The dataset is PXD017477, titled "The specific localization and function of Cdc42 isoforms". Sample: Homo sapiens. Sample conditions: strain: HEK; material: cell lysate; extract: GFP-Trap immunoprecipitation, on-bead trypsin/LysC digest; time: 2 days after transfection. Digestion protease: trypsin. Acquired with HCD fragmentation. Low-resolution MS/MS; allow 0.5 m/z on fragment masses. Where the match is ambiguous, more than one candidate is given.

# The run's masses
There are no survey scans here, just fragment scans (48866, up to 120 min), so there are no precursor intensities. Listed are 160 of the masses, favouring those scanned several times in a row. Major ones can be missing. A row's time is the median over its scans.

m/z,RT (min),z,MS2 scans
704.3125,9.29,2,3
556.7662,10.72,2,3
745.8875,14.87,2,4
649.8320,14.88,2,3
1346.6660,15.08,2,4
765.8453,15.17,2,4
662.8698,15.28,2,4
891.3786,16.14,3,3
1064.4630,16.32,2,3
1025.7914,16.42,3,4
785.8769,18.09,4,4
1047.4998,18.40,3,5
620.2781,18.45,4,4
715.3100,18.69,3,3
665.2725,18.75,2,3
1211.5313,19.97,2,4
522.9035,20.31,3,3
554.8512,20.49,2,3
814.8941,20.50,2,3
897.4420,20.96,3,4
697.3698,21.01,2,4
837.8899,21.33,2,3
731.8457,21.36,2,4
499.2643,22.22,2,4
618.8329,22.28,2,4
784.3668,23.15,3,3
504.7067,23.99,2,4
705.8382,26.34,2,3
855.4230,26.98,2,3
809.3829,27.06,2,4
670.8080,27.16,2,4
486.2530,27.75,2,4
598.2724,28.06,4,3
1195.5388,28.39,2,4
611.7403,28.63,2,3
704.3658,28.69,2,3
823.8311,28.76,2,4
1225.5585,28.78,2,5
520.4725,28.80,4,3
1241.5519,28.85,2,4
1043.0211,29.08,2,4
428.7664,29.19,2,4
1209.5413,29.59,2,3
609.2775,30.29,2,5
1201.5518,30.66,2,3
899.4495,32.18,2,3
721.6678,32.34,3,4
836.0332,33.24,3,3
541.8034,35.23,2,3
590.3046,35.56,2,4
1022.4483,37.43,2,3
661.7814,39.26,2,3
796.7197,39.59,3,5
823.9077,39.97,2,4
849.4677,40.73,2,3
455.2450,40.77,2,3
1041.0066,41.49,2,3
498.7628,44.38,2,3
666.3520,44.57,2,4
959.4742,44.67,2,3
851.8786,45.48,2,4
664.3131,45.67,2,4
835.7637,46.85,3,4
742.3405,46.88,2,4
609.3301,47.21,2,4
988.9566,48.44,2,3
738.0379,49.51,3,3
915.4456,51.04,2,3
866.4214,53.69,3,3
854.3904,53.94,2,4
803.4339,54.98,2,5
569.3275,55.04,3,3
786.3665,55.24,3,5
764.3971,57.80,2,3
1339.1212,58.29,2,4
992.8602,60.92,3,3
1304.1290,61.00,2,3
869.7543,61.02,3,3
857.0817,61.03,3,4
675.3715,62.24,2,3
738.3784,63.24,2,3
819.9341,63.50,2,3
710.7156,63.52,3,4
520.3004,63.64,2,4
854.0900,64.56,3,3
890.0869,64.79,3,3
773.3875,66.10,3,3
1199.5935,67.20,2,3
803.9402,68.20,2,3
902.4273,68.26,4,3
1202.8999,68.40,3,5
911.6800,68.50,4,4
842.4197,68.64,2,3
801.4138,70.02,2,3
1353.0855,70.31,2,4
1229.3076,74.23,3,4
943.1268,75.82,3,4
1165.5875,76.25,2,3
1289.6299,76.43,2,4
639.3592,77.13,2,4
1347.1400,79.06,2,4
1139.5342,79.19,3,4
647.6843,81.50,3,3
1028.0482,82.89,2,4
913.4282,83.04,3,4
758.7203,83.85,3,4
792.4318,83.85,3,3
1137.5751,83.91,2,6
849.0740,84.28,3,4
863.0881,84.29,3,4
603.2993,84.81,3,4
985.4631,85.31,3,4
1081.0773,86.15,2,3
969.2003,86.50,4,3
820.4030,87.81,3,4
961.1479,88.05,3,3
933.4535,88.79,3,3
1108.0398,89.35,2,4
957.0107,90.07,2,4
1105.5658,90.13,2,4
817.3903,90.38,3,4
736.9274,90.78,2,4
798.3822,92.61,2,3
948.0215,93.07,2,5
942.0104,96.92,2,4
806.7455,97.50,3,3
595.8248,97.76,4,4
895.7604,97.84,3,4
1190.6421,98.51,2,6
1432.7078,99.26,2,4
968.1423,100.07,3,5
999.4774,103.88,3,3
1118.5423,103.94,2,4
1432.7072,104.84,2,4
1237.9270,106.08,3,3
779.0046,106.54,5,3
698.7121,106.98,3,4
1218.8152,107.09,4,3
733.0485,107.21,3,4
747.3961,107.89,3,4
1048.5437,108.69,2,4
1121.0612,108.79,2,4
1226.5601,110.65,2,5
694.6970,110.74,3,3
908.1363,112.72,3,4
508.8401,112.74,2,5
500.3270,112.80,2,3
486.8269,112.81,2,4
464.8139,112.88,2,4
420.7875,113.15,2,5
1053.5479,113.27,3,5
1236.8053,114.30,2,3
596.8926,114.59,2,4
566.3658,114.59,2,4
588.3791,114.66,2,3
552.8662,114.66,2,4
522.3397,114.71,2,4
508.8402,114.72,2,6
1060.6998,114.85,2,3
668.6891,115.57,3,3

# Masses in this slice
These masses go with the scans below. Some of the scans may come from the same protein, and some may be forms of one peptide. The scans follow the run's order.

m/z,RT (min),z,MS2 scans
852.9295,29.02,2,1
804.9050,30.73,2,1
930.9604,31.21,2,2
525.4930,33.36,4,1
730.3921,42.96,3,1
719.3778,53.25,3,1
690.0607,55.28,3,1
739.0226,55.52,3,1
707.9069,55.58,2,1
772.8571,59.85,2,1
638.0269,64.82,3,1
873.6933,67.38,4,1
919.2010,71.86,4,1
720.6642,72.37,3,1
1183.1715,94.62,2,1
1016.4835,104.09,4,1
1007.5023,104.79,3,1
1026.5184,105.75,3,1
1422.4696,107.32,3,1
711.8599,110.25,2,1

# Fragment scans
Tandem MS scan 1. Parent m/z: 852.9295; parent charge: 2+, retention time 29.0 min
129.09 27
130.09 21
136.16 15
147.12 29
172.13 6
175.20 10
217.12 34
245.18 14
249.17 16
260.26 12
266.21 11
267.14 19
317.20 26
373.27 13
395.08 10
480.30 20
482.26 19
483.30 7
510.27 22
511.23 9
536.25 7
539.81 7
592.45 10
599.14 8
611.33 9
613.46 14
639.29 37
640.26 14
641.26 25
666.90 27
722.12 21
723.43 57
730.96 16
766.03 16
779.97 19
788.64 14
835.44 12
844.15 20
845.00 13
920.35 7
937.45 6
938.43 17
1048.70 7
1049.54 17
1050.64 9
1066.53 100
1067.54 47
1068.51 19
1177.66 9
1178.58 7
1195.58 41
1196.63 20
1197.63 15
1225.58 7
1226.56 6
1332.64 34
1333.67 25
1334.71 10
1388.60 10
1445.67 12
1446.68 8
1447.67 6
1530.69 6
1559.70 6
Interpreted peaks: 147.12 is y1, 260.26 is y2, 317.20 is y3, 480.30 is y4, 1066.53 is y9, 1195.58 is y10, 1332.64 is y11, 666.90 is y11++, 730.96 is y12++, 245.18 is b2, 373.27 is b3, 510.27 is b4, 639.29 is b5, 539.81 is b9++, 1225.58 is b10, 613.46 is b10++, 1388.60 is b11, 1445.67 is b12, 723.43 is b12++, 779.97 is b13++, 129.09 is y1-H2O, 1048.70 is y9-H2O, 1049.54 is y9-NH3, 1177.66 is y10-H2O, 217.12 is a2, 482.26 is a4, 611.33 is a5, 1530.69 is a13, 844.15 is precursor-H2O++, 136.16 is immonium Y, 511.23 is b4 iso1, 640.26 is b5 iso1, 1050.64 is y9-NH3 iso1, 1067.54 is y9 iso1, 1196.63 is y10 iso1, 1226.56 is b10 iso1, 1333.67 is y11 iso1, 1446.68 is b12 iso1
Likeliest peptide: MLQHEPDRAFYGLK
Assignment confidence: 99%
From: Protein pelota homolog (PELO, Q9BRX2)

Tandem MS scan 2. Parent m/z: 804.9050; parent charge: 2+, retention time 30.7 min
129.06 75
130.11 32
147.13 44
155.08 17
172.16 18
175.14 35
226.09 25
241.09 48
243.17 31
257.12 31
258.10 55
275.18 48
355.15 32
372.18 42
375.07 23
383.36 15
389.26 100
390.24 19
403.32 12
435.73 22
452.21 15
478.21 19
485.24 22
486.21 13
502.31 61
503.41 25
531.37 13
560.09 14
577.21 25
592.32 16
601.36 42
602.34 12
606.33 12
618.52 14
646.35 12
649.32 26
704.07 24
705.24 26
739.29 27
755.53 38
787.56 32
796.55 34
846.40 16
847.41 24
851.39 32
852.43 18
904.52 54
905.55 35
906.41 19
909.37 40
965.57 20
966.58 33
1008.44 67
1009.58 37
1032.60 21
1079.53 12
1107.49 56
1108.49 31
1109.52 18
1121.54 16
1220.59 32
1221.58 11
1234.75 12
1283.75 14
Interpreted peaks: 147.13 is y1, 275.18 is y2, 389.26 is y3, 502.31 is y4, 601.36 is y5, 847.41 is y7, 904.52 is y8, 1032.60 is y9, 1234.75 is y11, 704.07 is y13++, 755.53 is y14++, 375.07 is b4, 577.21 is b6, 705.24 is b7, 909.37 is b9, 1008.44 is b10, 1107.49 is b11, 1220.59 is b12, 129.06 is y1-H2O, 257.12 is y2-H2O, 485.24 is y4-NH3, 175.14 is a2, 1079.53 is a11, 390.24 is y3 iso1, 503.41 is y4 iso1, 602.34 is y5 iso1, 905.55 is y8 iso1, 1009.58 is b10 iso1, 1108.49 is b11 iso1, 1221.58 is b12 iso1
Likeliest peptide: VCGDSDKGFVVINQK
Assignment confidence: 90%
From: T-complex protein 1 subunit zeta (CCT6A, P40227)

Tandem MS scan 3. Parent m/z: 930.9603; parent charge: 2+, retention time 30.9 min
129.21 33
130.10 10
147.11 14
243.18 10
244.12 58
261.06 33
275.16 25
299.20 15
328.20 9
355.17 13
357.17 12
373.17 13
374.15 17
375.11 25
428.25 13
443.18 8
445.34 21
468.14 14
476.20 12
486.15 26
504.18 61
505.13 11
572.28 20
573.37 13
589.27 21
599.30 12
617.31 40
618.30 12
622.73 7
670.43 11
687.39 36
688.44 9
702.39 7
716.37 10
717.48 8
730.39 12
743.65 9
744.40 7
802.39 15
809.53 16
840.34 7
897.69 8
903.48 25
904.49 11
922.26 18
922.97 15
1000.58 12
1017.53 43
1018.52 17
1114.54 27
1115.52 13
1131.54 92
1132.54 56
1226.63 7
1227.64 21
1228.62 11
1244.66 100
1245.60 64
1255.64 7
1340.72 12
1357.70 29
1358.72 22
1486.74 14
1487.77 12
Interpreted peaks: 147.11 is y1, 261.06 is y2, 374.15 is y3, 129.21 is y1-H2O, 243.18 is y2-H2O, 244.12 is y2-NH3, 357.17 is y3-NH3, 670.43 is y6-H2O, 922.26 is precursor-H2O++
Likeliest peptide: EELQREGDCLDAKINK
Assignment confidence: 90%
From: Coiled-coil domain-containing protein 39 (CCDC39, Q9UFE4)

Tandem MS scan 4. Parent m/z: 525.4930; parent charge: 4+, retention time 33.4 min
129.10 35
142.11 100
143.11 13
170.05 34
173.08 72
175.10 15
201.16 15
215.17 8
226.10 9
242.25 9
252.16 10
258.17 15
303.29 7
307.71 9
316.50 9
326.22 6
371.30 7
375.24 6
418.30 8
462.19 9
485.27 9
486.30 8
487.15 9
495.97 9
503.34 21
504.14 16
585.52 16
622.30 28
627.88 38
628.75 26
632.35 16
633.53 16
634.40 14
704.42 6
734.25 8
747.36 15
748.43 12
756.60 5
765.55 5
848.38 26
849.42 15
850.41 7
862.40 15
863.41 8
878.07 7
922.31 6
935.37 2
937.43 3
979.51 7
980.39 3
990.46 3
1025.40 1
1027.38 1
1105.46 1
Interpreted peaks: no ion series assigned
Likeliest peptide: not identified

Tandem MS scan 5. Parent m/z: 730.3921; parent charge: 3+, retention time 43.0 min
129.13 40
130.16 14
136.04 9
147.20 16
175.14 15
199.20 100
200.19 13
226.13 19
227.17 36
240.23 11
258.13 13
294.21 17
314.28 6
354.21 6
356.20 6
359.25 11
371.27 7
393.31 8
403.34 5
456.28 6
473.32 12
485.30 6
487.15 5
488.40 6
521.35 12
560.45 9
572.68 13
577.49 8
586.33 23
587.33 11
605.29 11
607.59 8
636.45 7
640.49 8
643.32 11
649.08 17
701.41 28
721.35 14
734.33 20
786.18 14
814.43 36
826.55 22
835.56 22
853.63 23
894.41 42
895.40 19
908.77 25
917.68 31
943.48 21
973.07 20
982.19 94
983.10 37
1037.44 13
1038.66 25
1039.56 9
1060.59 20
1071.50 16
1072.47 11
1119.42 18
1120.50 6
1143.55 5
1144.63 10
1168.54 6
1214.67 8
Interpreted peaks: 147.20 is y1, 294.21 is y2, 393.31 is y3, 521.35 is y4, 636.45 is y5, 1144.63 is y9, 572.68 is y9++, 853.63 is y13++, 917.68 is y14++, 982.19 is y15++, 1038.66 is y16++, 227.17 is b2, 356.20 is b3, 721.35 is b11++, 129.13 is y1-H2O, 973.07 is y15-H2O++, 643.32 is b10-H2O++, 199.20 is a2, 456.28 is a4, 136.04 is immonium Y
Likeliest peptide: LIEQYELREEHIDKVFK
Assignment confidence: 99%
From: Alpha-taxilin (TXLNA, P40222)

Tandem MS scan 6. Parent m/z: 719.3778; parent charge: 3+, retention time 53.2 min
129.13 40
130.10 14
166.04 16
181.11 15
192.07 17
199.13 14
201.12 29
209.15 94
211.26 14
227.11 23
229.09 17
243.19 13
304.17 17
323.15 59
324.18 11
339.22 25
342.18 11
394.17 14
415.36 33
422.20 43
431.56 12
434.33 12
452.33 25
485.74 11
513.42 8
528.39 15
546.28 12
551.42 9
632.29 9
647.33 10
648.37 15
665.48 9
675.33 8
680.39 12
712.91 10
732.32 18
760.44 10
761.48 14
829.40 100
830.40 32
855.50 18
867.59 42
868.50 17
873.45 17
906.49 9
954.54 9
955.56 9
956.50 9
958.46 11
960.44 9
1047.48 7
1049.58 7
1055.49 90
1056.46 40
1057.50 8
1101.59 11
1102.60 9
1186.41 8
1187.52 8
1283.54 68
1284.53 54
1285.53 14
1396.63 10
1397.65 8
Interpreted peaks: 304.17 is y2, 546.28 is y4, 675.33 is y5, 732.32 is y6, 829.40 is y7, 415.36 is y7++, 958.46 is y8, 1055.49 is y9, 528.39 is y9++, 1186.41 is y10, 1283.54 is y11, 1396.63 is y12, 209.15 is b2, 323.15 is b3, 422.20 is b4, 632.29 is b6, 760.44 is b7, 873.45 is b8, 485.74 is b9++, 1101.59 is b10, 551.42 is b10++, 712.91 is b13++, 855.50 is b8-H2O, 181.11 is a2, 394.17 is a4, 830.40 is y7 iso1, 1056.46 is y9 iso1, 1102.60 is b10 iso1, 1284.53 is y11 iso1, 1397.65 is y12 iso1
Likeliest peptide: AHNVPLKLPMPEPGELEER
Assignment confidence: 99%
From: Formin-like protein 2 (FMNL2, Q96PY5)

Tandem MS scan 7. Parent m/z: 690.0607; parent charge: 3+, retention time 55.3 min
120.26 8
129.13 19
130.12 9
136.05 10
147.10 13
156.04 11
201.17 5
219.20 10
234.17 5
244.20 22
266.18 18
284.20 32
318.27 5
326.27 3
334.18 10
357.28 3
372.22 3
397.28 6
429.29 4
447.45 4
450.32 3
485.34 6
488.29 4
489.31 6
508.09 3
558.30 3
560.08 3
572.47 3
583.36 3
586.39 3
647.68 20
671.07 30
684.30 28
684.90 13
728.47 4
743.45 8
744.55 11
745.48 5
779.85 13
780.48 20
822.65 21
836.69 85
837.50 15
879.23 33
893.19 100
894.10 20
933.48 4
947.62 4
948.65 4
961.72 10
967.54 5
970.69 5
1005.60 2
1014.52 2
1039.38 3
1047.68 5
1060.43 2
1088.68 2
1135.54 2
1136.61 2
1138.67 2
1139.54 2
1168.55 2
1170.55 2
Interpreted peaks: 147.10 is y1, 284.20 is y2, 397.28 is y3, 728.47 is y6, 357.28 is b3, 743.45 is b7, 372.22 is b7++, 450.32 is b8++, 671.07 is b12++, 744.55 is b13++, 779.85 is b14++, 836.69 is b15++, 893.19 is b16++, 961.72 is b17++, 266.18 is y2-H2O, 947.62 is y17-H2O++, 129.13 is a1 or y1-H2O, 684.30 is precursor-H2O+++, 120.26 is immonium F
Likeliest peptide: RVTSIADRLNVDFALIHK
Assignment confidence: 99%
From: Ribose-phosphate pyrophosphokinase 1 (PRPS1, P60891)

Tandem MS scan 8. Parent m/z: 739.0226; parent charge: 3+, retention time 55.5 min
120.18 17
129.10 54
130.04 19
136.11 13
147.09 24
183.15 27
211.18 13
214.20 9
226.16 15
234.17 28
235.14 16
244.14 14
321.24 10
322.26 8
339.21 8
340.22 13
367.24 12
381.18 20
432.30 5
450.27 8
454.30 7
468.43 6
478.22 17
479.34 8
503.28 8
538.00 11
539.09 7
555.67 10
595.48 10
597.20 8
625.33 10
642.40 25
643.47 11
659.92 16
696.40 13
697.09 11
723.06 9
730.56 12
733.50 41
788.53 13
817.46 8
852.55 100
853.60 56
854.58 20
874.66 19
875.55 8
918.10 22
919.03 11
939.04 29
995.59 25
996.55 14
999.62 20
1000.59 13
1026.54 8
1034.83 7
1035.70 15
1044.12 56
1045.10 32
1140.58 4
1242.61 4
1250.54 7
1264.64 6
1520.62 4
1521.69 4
Interpreted peaks: 147.09 is y1, 234.17 is y2, 381.18 is y3, 538.00 is y8++, 595.48 is y9++, 659.92 is y10++, 1520.62 is y12, 817.46 is y13++, 874.66 is y14++, 939.04 is y15++, 995.59 is y16++, 1044.12 is y17++, 696.40 is y17+++, 226.16 is b2, 339.21 is b3, 468.43 is b4, 1026.54 is b9, 723.06 is b12++, 788.53 is b13++, 918.10 is b15++, 129.10 is y1-H2O, 321.24 is b3-H2O, 450.27 is b4-H2O, 120.18 is immonium F, 1521.69 is y12 iso1
Likeliest peptide: KPLENLSDEDRFMMQFSK
Assignment confidence: 99%
From: Formin-like protein 2 (FMNL2, Q96PY5)

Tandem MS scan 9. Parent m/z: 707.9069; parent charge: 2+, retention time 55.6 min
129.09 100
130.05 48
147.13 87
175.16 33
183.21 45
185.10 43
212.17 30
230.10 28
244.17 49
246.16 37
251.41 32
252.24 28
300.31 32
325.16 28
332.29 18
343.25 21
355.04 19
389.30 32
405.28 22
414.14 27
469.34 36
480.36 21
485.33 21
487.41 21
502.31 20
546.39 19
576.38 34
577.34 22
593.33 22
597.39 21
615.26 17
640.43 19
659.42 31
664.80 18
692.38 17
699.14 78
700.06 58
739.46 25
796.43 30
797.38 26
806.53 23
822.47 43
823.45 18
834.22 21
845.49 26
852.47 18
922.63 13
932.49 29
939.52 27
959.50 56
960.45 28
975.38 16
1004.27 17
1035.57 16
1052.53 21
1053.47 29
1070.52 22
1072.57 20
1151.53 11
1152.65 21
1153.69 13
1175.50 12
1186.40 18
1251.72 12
Interpreted peaks: 147.13 is y1, 246.16 is y2, 546.39 is y5, 659.42 is y6, 822.47 is y7, 959.50 is y8, 480.36 is y8++, 1072.57 is y9, 230.10 is b2, 343.25 is b3, 593.33 is b5, 1070.52 is b9, 129.09 is y1-H2O, 212.17 is b2-H2O, 325.16 is b3-H2O, 739.46 is b6-NH3, 852.47 is b7-NH3, 939.52 is b8-NH3, 1052.53 is b9-H2O, 1053.47 is b9-NH3, 1151.53 is b10-H2O, 1152.65 is b10-NH3, 1251.72 is b11-NH3, 576.38 is b5-NH3 or b10-H2O++, 699.14 is precursor-H2O++, 823.45 is y7 iso1, 960.45 is y8 iso1, 1153.69 is b10-NH3 iso1
Likeliest peptide: QTLLHYISNVVK
Assignment confidence: 99%
From: Formin-like protein 2 (FMNL2, Q96PY5)

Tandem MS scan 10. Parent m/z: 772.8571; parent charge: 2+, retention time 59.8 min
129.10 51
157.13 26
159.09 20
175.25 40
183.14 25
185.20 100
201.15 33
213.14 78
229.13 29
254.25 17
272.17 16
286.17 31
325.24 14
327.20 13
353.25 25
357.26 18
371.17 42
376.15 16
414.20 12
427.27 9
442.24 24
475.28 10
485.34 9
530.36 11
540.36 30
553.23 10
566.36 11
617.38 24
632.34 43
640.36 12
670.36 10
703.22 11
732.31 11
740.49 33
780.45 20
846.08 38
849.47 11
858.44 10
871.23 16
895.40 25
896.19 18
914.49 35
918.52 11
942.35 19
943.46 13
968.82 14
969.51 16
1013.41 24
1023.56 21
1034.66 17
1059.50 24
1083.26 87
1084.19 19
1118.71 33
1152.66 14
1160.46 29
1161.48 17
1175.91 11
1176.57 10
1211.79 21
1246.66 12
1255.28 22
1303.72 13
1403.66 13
Interpreted peaks: 553.23 is y5, 640.36 is y6, 871.23 is y8, 942.35 is y9, 1013.41 is y10, 1160.46 is y11, 229.13 is b2, 286.17 is b3, 129.10 is y1-H2O, 201.15 is a2, 357.26 is a4, 943.46 is y9 iso1, 1161.48 is y11 iso1
Likeliest peptide: IDGVFAACQSGSFDK
Assignment confidence: 90%
From: Replication factor C subunit 4 (RFC4, P35249)

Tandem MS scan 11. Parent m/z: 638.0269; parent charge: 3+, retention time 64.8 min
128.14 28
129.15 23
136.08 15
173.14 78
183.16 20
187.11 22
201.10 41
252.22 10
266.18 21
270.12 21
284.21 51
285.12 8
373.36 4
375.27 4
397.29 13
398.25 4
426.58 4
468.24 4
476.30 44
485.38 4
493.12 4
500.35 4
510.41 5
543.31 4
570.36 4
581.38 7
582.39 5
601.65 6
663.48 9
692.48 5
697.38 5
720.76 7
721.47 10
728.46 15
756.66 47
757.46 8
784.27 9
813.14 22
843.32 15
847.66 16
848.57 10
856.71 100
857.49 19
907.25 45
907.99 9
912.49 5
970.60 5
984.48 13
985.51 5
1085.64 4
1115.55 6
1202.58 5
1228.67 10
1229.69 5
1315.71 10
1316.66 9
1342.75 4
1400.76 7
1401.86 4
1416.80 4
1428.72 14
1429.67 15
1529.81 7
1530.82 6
Relative to scan 7, the neutral mass is about 156.10 Da lighter. Recurring here: that scan's y2, y3 and y6. Shifted by that mass: that scan's b3 to 201.10 (b2 here).
Interpreted peaks: 284.21 is y2, 397.29 is y3, 510.41 is y4, 581.38 is y5, 728.46 is y6, 663.48 is y11++, 756.66 is y13++, 813.14 is y14++, 856.71 is y15++, 907.25 is y16++, 201.10 is b2, 970.60 is b9, 266.18 is y2-H2O, 847.66 is y15-H2O++, 183.16 is b2-H2O, 270.12 is b3-H2O, 173.14 is a2, 373.36 is a4, 398.25 is y3 iso1
Likeliest peptide: VTSIADRLNVDFALIHK
Assignment confidence: 99%
From: Ribose-phosphate pyrophosphokinase 1 (PRPS1, P60891)

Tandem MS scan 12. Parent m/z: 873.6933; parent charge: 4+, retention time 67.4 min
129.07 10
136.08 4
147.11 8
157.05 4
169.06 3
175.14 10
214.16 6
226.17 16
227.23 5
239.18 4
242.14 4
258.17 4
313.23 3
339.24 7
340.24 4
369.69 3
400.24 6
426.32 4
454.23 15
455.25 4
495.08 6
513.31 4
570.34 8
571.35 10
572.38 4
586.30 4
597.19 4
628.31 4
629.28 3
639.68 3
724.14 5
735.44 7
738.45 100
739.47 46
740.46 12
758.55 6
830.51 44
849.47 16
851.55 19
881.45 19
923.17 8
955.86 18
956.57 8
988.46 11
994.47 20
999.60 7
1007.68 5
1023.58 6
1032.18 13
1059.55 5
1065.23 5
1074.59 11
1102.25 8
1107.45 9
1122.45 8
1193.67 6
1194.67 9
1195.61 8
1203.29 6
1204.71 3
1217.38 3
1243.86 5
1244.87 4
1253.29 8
Interpreted peaks: 175.14 is y1, 570.34 is y6, 738.45 is y8, 369.69 is y8++, 851.55 is y9, 426.32 is y9++, 988.46 is y10, 1059.55 is y11, 1102.25 is y22++, 955.86 is y27+++, 400.24 is b4, 513.31 is b5, 628.31 is b6, 1023.58 is b18++, 881.45 is b24+++, 214.16 is y2-H2O, 313.23 is y3-H2O, 147.11 is a2, 849.47 is precursor-H3PO4++++, 739.47 is y8 iso1
Likeliest peptide: SSPQLDPLRKS(+79.97)PTMEQAVQTASAHLPAPAAVGR
Assignment confidence: 75%
From: Protein LSM14 homolog A (LSM14A, Q8ND56), if the peptide is right

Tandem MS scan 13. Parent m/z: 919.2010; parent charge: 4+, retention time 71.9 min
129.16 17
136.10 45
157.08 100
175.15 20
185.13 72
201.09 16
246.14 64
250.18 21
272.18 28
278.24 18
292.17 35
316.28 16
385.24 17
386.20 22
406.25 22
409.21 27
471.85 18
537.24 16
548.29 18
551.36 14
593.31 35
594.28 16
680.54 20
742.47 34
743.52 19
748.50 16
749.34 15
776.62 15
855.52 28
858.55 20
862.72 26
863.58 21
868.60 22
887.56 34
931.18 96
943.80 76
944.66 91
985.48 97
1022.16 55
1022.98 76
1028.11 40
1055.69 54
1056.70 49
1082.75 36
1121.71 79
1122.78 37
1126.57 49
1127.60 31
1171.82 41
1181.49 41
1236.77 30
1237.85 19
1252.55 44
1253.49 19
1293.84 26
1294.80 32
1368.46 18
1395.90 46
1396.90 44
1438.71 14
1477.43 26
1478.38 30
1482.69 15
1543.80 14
Interpreted peaks: 175.15 is y1, 272.18 is y2, 386.20 is y3, 742.47 is y6, 855.52 is y7, 471.85 is y8++, 1055.69 is y9, 1126.57 is y10, 1482.69 is y13, 943.80 is y17++, 1121.71 is y20++, 1236.77 is y22++, 1293.84 is y23++, 1395.90 is y25++, 931.18 is y25+++, 1477.43 is y26++, 985.48 is y26+++, 1028.11 is y27+++, 185.13 is b2, 316.28 is b3, 593.31 is b5, 157.08 is a2 or y1-H2O, 136.10 is immonium Y, 594.28 is b5 iso1, 743.52 is y6 iso1, 1127.60 is y10 iso1
Likeliest peptide: AIMNYQYGFNMVMSHPHAVNEIALSLNNKNPR
Assignment confidence: 99%
From: Formin-like protein 2 (FMNL2, Q96PY5)

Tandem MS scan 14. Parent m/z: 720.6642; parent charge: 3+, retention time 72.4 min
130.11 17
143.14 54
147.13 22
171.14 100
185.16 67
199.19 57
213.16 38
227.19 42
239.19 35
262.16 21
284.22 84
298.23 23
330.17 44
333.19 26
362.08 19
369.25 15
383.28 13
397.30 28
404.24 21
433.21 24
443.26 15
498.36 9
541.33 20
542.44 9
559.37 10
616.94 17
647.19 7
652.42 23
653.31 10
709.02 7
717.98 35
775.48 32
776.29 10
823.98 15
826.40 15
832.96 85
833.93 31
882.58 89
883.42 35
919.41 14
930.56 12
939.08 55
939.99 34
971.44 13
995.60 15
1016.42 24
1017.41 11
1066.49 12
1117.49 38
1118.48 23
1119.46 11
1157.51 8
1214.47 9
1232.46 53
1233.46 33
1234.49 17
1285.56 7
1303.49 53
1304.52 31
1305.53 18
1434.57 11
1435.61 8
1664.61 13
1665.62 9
Interpreted peaks: 147.13 is y1, 262.16 is y2, 333.19 is y3, 404.24 is y4, 541.33 is y5, 775.48 is y15++, 1664.61 is y16, 832.96 is y16++, 882.58 is y17++, 939.08 is y18++, 995.60 is y19++, 171.14 is b2, 284.22 is b3, 397.30 is b4, 130.11 is y1-NH3, 1434.57 is y14-H2O, 823.98 is y16-H2O++, 1285.56 is b13-NH3, 143.14 is a2, 369.25 is a4, 542.44 is y5 iso1, 1665.62 is y16 iso1
Likeliest peptide: VAILVDD[-18.0106]M[+15.9949]ADTCGTICHAADK
Assignment confidence: 30%
Alternatives: VAILVD[-18.0106]DM[+15.9949]ADTCGTICHAADK (confidence 5%)
Same sequence; the site is what is uncertain.
From: Ribose-phosphate pyrophosphokinase 1 (PRPS1, P60891) (or a close relative), if the peptide is right

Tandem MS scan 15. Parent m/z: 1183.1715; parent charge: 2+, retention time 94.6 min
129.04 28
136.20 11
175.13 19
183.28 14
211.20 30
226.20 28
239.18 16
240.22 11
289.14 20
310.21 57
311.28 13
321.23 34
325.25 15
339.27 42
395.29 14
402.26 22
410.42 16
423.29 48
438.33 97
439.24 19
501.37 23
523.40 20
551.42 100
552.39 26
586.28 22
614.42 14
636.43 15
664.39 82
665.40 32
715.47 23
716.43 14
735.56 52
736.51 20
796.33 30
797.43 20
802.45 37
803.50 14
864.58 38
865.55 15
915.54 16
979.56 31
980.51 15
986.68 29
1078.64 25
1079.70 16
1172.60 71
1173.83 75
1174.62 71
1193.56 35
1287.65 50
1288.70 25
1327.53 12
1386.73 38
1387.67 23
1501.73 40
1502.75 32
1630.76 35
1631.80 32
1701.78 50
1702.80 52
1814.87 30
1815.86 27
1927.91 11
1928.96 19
Interpreted peaks: 175.13 is y1, 289.14 is y2, 402.26 is y3, 501.37 is y4, 614.42 is y5, 715.47 is y6, 802.45 is y7, 915.54 is y8, 986.68 is y9, 1172.60 is y11, 1287.65 is y12, 1386.73 is y13, 1501.73 is y14, 1630.76 is y15, 1701.78 is y16, 1814.87 is y17, 1927.91 is y18, 226.20 is b2, 339.27 is b3, 438.33 is b4, 551.42 is b5, 664.39 is b6, 735.56 is b7, 864.58 is b8, 979.56 is b9, 1078.64 is b10, 1193.56 is b11, 321.23 is b3-H2O, 410.42 is a4, 523.40 is a5, 636.43 is a6, 1173.83 is precursor-H2O++, 439.24 is b4 iso1, 552.39 is b5 iso1, 665.40 is b6 iso1, 716.43 is y6 iso1, 736.51 is b7 iso1, 803.50 is y7 iso1, 865.55 is b8 iso1, 980.51 is b9 iso1, 1079.70 is b10 iso1, 1288.70 is y12 iso1, 1387.67 is y13 iso1, 1502.75 is y14 iso1, 1631.80 is y15 iso1, 1702.80 is y16 iso1, 1815.86 is y17 iso1
Likeliest peptide: KPLVIIAEDVDGEALSTLVLNR
Assignment confidence: 99%
From: 60 kDa heat shock protein, mitochondrial (HSPD1, P10809)

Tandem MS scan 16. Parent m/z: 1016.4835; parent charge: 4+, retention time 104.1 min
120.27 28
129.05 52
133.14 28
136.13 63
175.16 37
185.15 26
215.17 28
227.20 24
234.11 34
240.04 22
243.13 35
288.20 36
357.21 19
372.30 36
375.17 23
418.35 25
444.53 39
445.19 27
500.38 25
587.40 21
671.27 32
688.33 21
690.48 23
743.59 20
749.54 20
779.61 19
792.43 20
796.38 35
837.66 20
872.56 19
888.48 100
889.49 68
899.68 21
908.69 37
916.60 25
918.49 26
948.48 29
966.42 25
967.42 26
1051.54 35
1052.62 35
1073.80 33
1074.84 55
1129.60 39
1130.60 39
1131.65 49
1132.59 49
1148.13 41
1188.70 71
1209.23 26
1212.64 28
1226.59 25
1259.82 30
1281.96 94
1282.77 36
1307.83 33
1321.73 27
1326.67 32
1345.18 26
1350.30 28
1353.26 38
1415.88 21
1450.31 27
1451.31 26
Interpreted peaks: 175.16 is y1, 288.20 is y2, 690.48 is y6, 888.48 is y8, 1051.54 is y9, 1074.84 is b18++, 1450.31 is b24++, 967.42 is b24+++, 587.40 is b5-H2O, 120.27 is immonium F, 136.13 is immonium Y, 889.49 is y8 iso1
Likeliest peptide: ESFQIFLDELHEHGQLHSMSSWMELYPTISSDIR
Assignment confidence: 85%
From: Pre-mRNA-processing factor 40 homolog A (PRPF40A, O75400)

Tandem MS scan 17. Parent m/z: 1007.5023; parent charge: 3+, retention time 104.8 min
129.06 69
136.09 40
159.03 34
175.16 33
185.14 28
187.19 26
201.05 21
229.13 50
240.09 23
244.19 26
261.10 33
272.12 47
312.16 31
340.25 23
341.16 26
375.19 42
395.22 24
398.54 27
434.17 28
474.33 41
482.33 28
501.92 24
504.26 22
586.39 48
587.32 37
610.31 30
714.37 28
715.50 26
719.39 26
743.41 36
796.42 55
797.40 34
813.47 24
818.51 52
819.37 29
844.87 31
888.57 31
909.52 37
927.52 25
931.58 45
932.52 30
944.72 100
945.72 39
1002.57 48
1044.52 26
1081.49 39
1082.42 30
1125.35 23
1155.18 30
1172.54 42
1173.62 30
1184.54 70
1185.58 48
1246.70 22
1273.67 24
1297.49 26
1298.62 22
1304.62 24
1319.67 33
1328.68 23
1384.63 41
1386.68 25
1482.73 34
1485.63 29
Interpreted peaks: 175.16 is y1, 312.16 is y2, 482.33 is y4, 610.31 is y5, 909.52 is y7, 1081.49 is y9, 1184.54 is y10, 1384.63 is y12, 1485.63 is y13, 743.41 is y13++, 395.22 is b4, 719.39 is b7, 818.51 is b8, 931.58 is b9, 1002.57 is b10, 501.92 is b10++, 1246.70 is b12, 1304.62 is y24-H2O++, 1386.68 is b14-H2O, 159.03 is immonium W, 819.37 is b8 iso1, 932.52 is b9 iso1, 1082.42 is y9 iso1, 1185.58 is y10 iso1
Likeliest peptide: HGLSPLNVIAEDGTMTSLCGDWLQGLHR
Assignment confidence: 90%
From: Valine--tRNA ligase, mitochondrial (VARS2, Q5ST30)

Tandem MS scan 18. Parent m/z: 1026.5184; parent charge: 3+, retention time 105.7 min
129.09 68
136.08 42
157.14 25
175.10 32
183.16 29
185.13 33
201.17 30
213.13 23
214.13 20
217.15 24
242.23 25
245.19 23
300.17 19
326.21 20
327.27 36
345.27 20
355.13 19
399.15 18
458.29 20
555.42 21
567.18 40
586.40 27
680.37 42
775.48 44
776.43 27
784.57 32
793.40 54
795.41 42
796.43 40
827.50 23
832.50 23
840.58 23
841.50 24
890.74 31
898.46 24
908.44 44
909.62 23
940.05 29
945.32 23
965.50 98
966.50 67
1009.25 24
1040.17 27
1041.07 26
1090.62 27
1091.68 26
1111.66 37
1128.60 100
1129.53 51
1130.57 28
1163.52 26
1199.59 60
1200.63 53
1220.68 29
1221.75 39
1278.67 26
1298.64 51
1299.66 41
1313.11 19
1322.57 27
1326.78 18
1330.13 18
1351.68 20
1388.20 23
Interpreted peaks: 175.10 is y1, 567.18 is y4, 680.37 is y5, 795.41 is y6, 908.44 is y7, 965.50 is y8, 1128.60 is y9, 1199.59 is y10, 1298.64 is y11, 345.27 is b3, 458.29 is b4, 793.40 is b7, 784.57 is b15++, 890.74 is b17++, 940.05 is b18++, 157.14 is y1-H2O, 775.48 is b15-H2O++ or b7-H2O, 136.08 is immonium Y, 909.62 is y7 iso1, 966.50 is y8 iso1, 1129.53 is y9 iso1, 1200.63 is y10 iso1, 1299.66 is y11 iso1
Likeliest peptide: MRGIYTAPSGLESTCLVVAYGLDIYQTR
Assignment confidence: 90%
From: ER membrane protein complex subunit 1 (EMC1, Q8N766)

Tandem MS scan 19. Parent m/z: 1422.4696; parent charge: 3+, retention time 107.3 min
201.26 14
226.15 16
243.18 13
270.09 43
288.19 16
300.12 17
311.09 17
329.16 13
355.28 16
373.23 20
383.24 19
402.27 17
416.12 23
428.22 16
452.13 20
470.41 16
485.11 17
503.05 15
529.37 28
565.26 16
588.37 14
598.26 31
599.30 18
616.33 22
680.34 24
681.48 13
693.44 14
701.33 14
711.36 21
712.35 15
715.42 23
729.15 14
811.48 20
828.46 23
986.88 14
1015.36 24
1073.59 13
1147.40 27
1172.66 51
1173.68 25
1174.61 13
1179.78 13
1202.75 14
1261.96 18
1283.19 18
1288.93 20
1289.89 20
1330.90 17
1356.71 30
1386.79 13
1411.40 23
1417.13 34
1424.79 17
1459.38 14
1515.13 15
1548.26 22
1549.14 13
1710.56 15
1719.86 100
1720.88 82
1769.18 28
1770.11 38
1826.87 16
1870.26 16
Relative to scan 15, this peptide measures about 1900.06 Da heavier. The peaks in common include that scan's y3, y6, y11 and y13.
Interpreted peaks: 402.27 is y3, 715.42 is y6, 1172.66 is y11, 1386.79 is y13, 1719.86 is y32++, 1769.18 is y33++, 1179.78 is y33+++, 288.19 is b3, 529.37 is b5, 616.33 is b6, 828.46 is b8, 1015.36 is b19++, 1826.87 is b35++, 1710.56 is y32-H2O++, 270.09 is b3-H2O, 383.24 is b4-H2O, 598.26 is b6-H2O, 711.36 is b7-H2O, 811.48 is b8-NH3, 373.23 is a4, 588.37 is a6, 201.26 is b2 or b4++, 1356.71 is y25-H2O++ or y25-NH3++, 1173.68 is y11 iso1
Likeliest peptide: ISSIQSIVPALEIANAHRKPLVIIAEDVDGEALSTLVLNR
Assignment confidence: 90%
From: 60 kDa heat shock protein, mitochondrial (HSPD1, P10809)

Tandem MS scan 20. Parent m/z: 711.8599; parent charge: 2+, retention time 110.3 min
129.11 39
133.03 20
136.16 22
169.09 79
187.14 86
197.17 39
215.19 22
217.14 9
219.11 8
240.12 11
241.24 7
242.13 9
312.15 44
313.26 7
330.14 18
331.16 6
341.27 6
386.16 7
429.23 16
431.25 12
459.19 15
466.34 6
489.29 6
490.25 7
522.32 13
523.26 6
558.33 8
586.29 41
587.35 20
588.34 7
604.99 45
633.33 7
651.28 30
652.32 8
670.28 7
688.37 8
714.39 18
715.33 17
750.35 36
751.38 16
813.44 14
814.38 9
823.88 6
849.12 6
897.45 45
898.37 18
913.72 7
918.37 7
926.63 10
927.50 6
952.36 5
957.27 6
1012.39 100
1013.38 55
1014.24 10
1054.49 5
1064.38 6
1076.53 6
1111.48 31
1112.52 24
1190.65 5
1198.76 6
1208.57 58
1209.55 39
Interpreted peaks: 522.32 is y4, 651.28 is y5, 750.35 is y6, 897.45 is y7, 1012.39 is y8, 1111.48 is y9, 1208.57 is y10, 604.99 is y10++, 215.19 is b2, 312.15 is b3, 633.33 is y5-H2O, 1190.65 is y10-H2O, 197.17 is b2-H2O, 187.14 is a2, 523.26 is y4 iso1, 652.32 is y5 iso1, 751.38 is y6 iso1, 898.37 is y7 iso1, 1013.38 is y8 iso1, 1112.52 is y9 iso1, 1209.55 is y10 iso1
Likeliest peptide: TLPVDFVECLMR
Assignment confidence: 90%
From: Formin-like protein 2 (FMNL2, Q96PY5) (or a close relative)

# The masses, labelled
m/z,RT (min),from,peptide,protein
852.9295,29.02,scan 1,MLQHEPDRAFYGLK,PELO
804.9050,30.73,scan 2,VCGDSDKGFVVINQK,CCT6A
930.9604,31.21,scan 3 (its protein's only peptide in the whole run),EELQREGDCLDAKINK,CCDC39 (rests on one peptide)
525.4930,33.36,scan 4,unlabelled,-
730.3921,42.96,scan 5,LIEQYELREEHIDKVFK,TXLNA
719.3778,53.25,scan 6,AHNVPLKLPMPEPGELEER,FMNL2
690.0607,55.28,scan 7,RVTSIADRLNVDFALIHK,PRPS1
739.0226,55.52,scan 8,KPLENLSDEDRFMMQFSK,FMNL2
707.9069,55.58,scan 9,QTLLHYISNVVK,FMNL2
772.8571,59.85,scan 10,IDGVFAACQSGSFDK,RFC4
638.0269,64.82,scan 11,VTSIADRLNVDFALIHK,PRPS1
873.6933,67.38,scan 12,SSPQLDPLRKS(+79.97)PTMEQAVQTASAHLPAPAAVGR (uncertain),"LSM14A, if the peptide is right"
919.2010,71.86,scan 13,AIMNYQYGFNMVMSHPHAVNEIALSLNNKNPR,FMNL2
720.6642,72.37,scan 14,VAILVDD[-18.0106]M[+15.9949]ADTCGTICHAADK (only a guess),"PRPS1 (or a close relative), if the peptide is right"
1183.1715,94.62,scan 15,KPLVIIAEDVDGEALSTLVLNR,HSPD1
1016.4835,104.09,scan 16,ESFQIFLDELHEHGQLHSMSSWMELYPTISSDIR,PRPF40A
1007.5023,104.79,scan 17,HGLSPLNVIAEDGTMTSLCGDWLQGLHR,VARS2
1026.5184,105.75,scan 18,MRGIYTAPSGLESTCLVVAYGLDIYQTR,EMC1
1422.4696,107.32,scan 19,ISSIQSIVPALEIANAHRKPLVIIAEDVDGEALSTLVLNR,HSPD1
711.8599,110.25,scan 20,TLPVDFVECLMR,FMNL2 (or a close relative)

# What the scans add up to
- Scans 6, 8, 9, 13 and 20: 5 peptides of Formin-like protein 2 (FMNL2, Q96PY5). These scans cover residues 16-34, 230-261, 727-738, 757-774 and 861-872 of its 1086 residues. 1 of the peptides could also come from a close relative.
- Scans 7 and 11: 2 peptides of Ribose-phosphate pyrophosphokinase 1 (PRPS1, P60891). These scans cover residues 177-194 of its 318 residues. Scan 14 may belong here too.
- Scans 15 and 19: 2 peptides of 60 kDa heat shock protein, mitochondrial (HSPD1, P10809). These scans cover residues 251-290 of its 573 residues.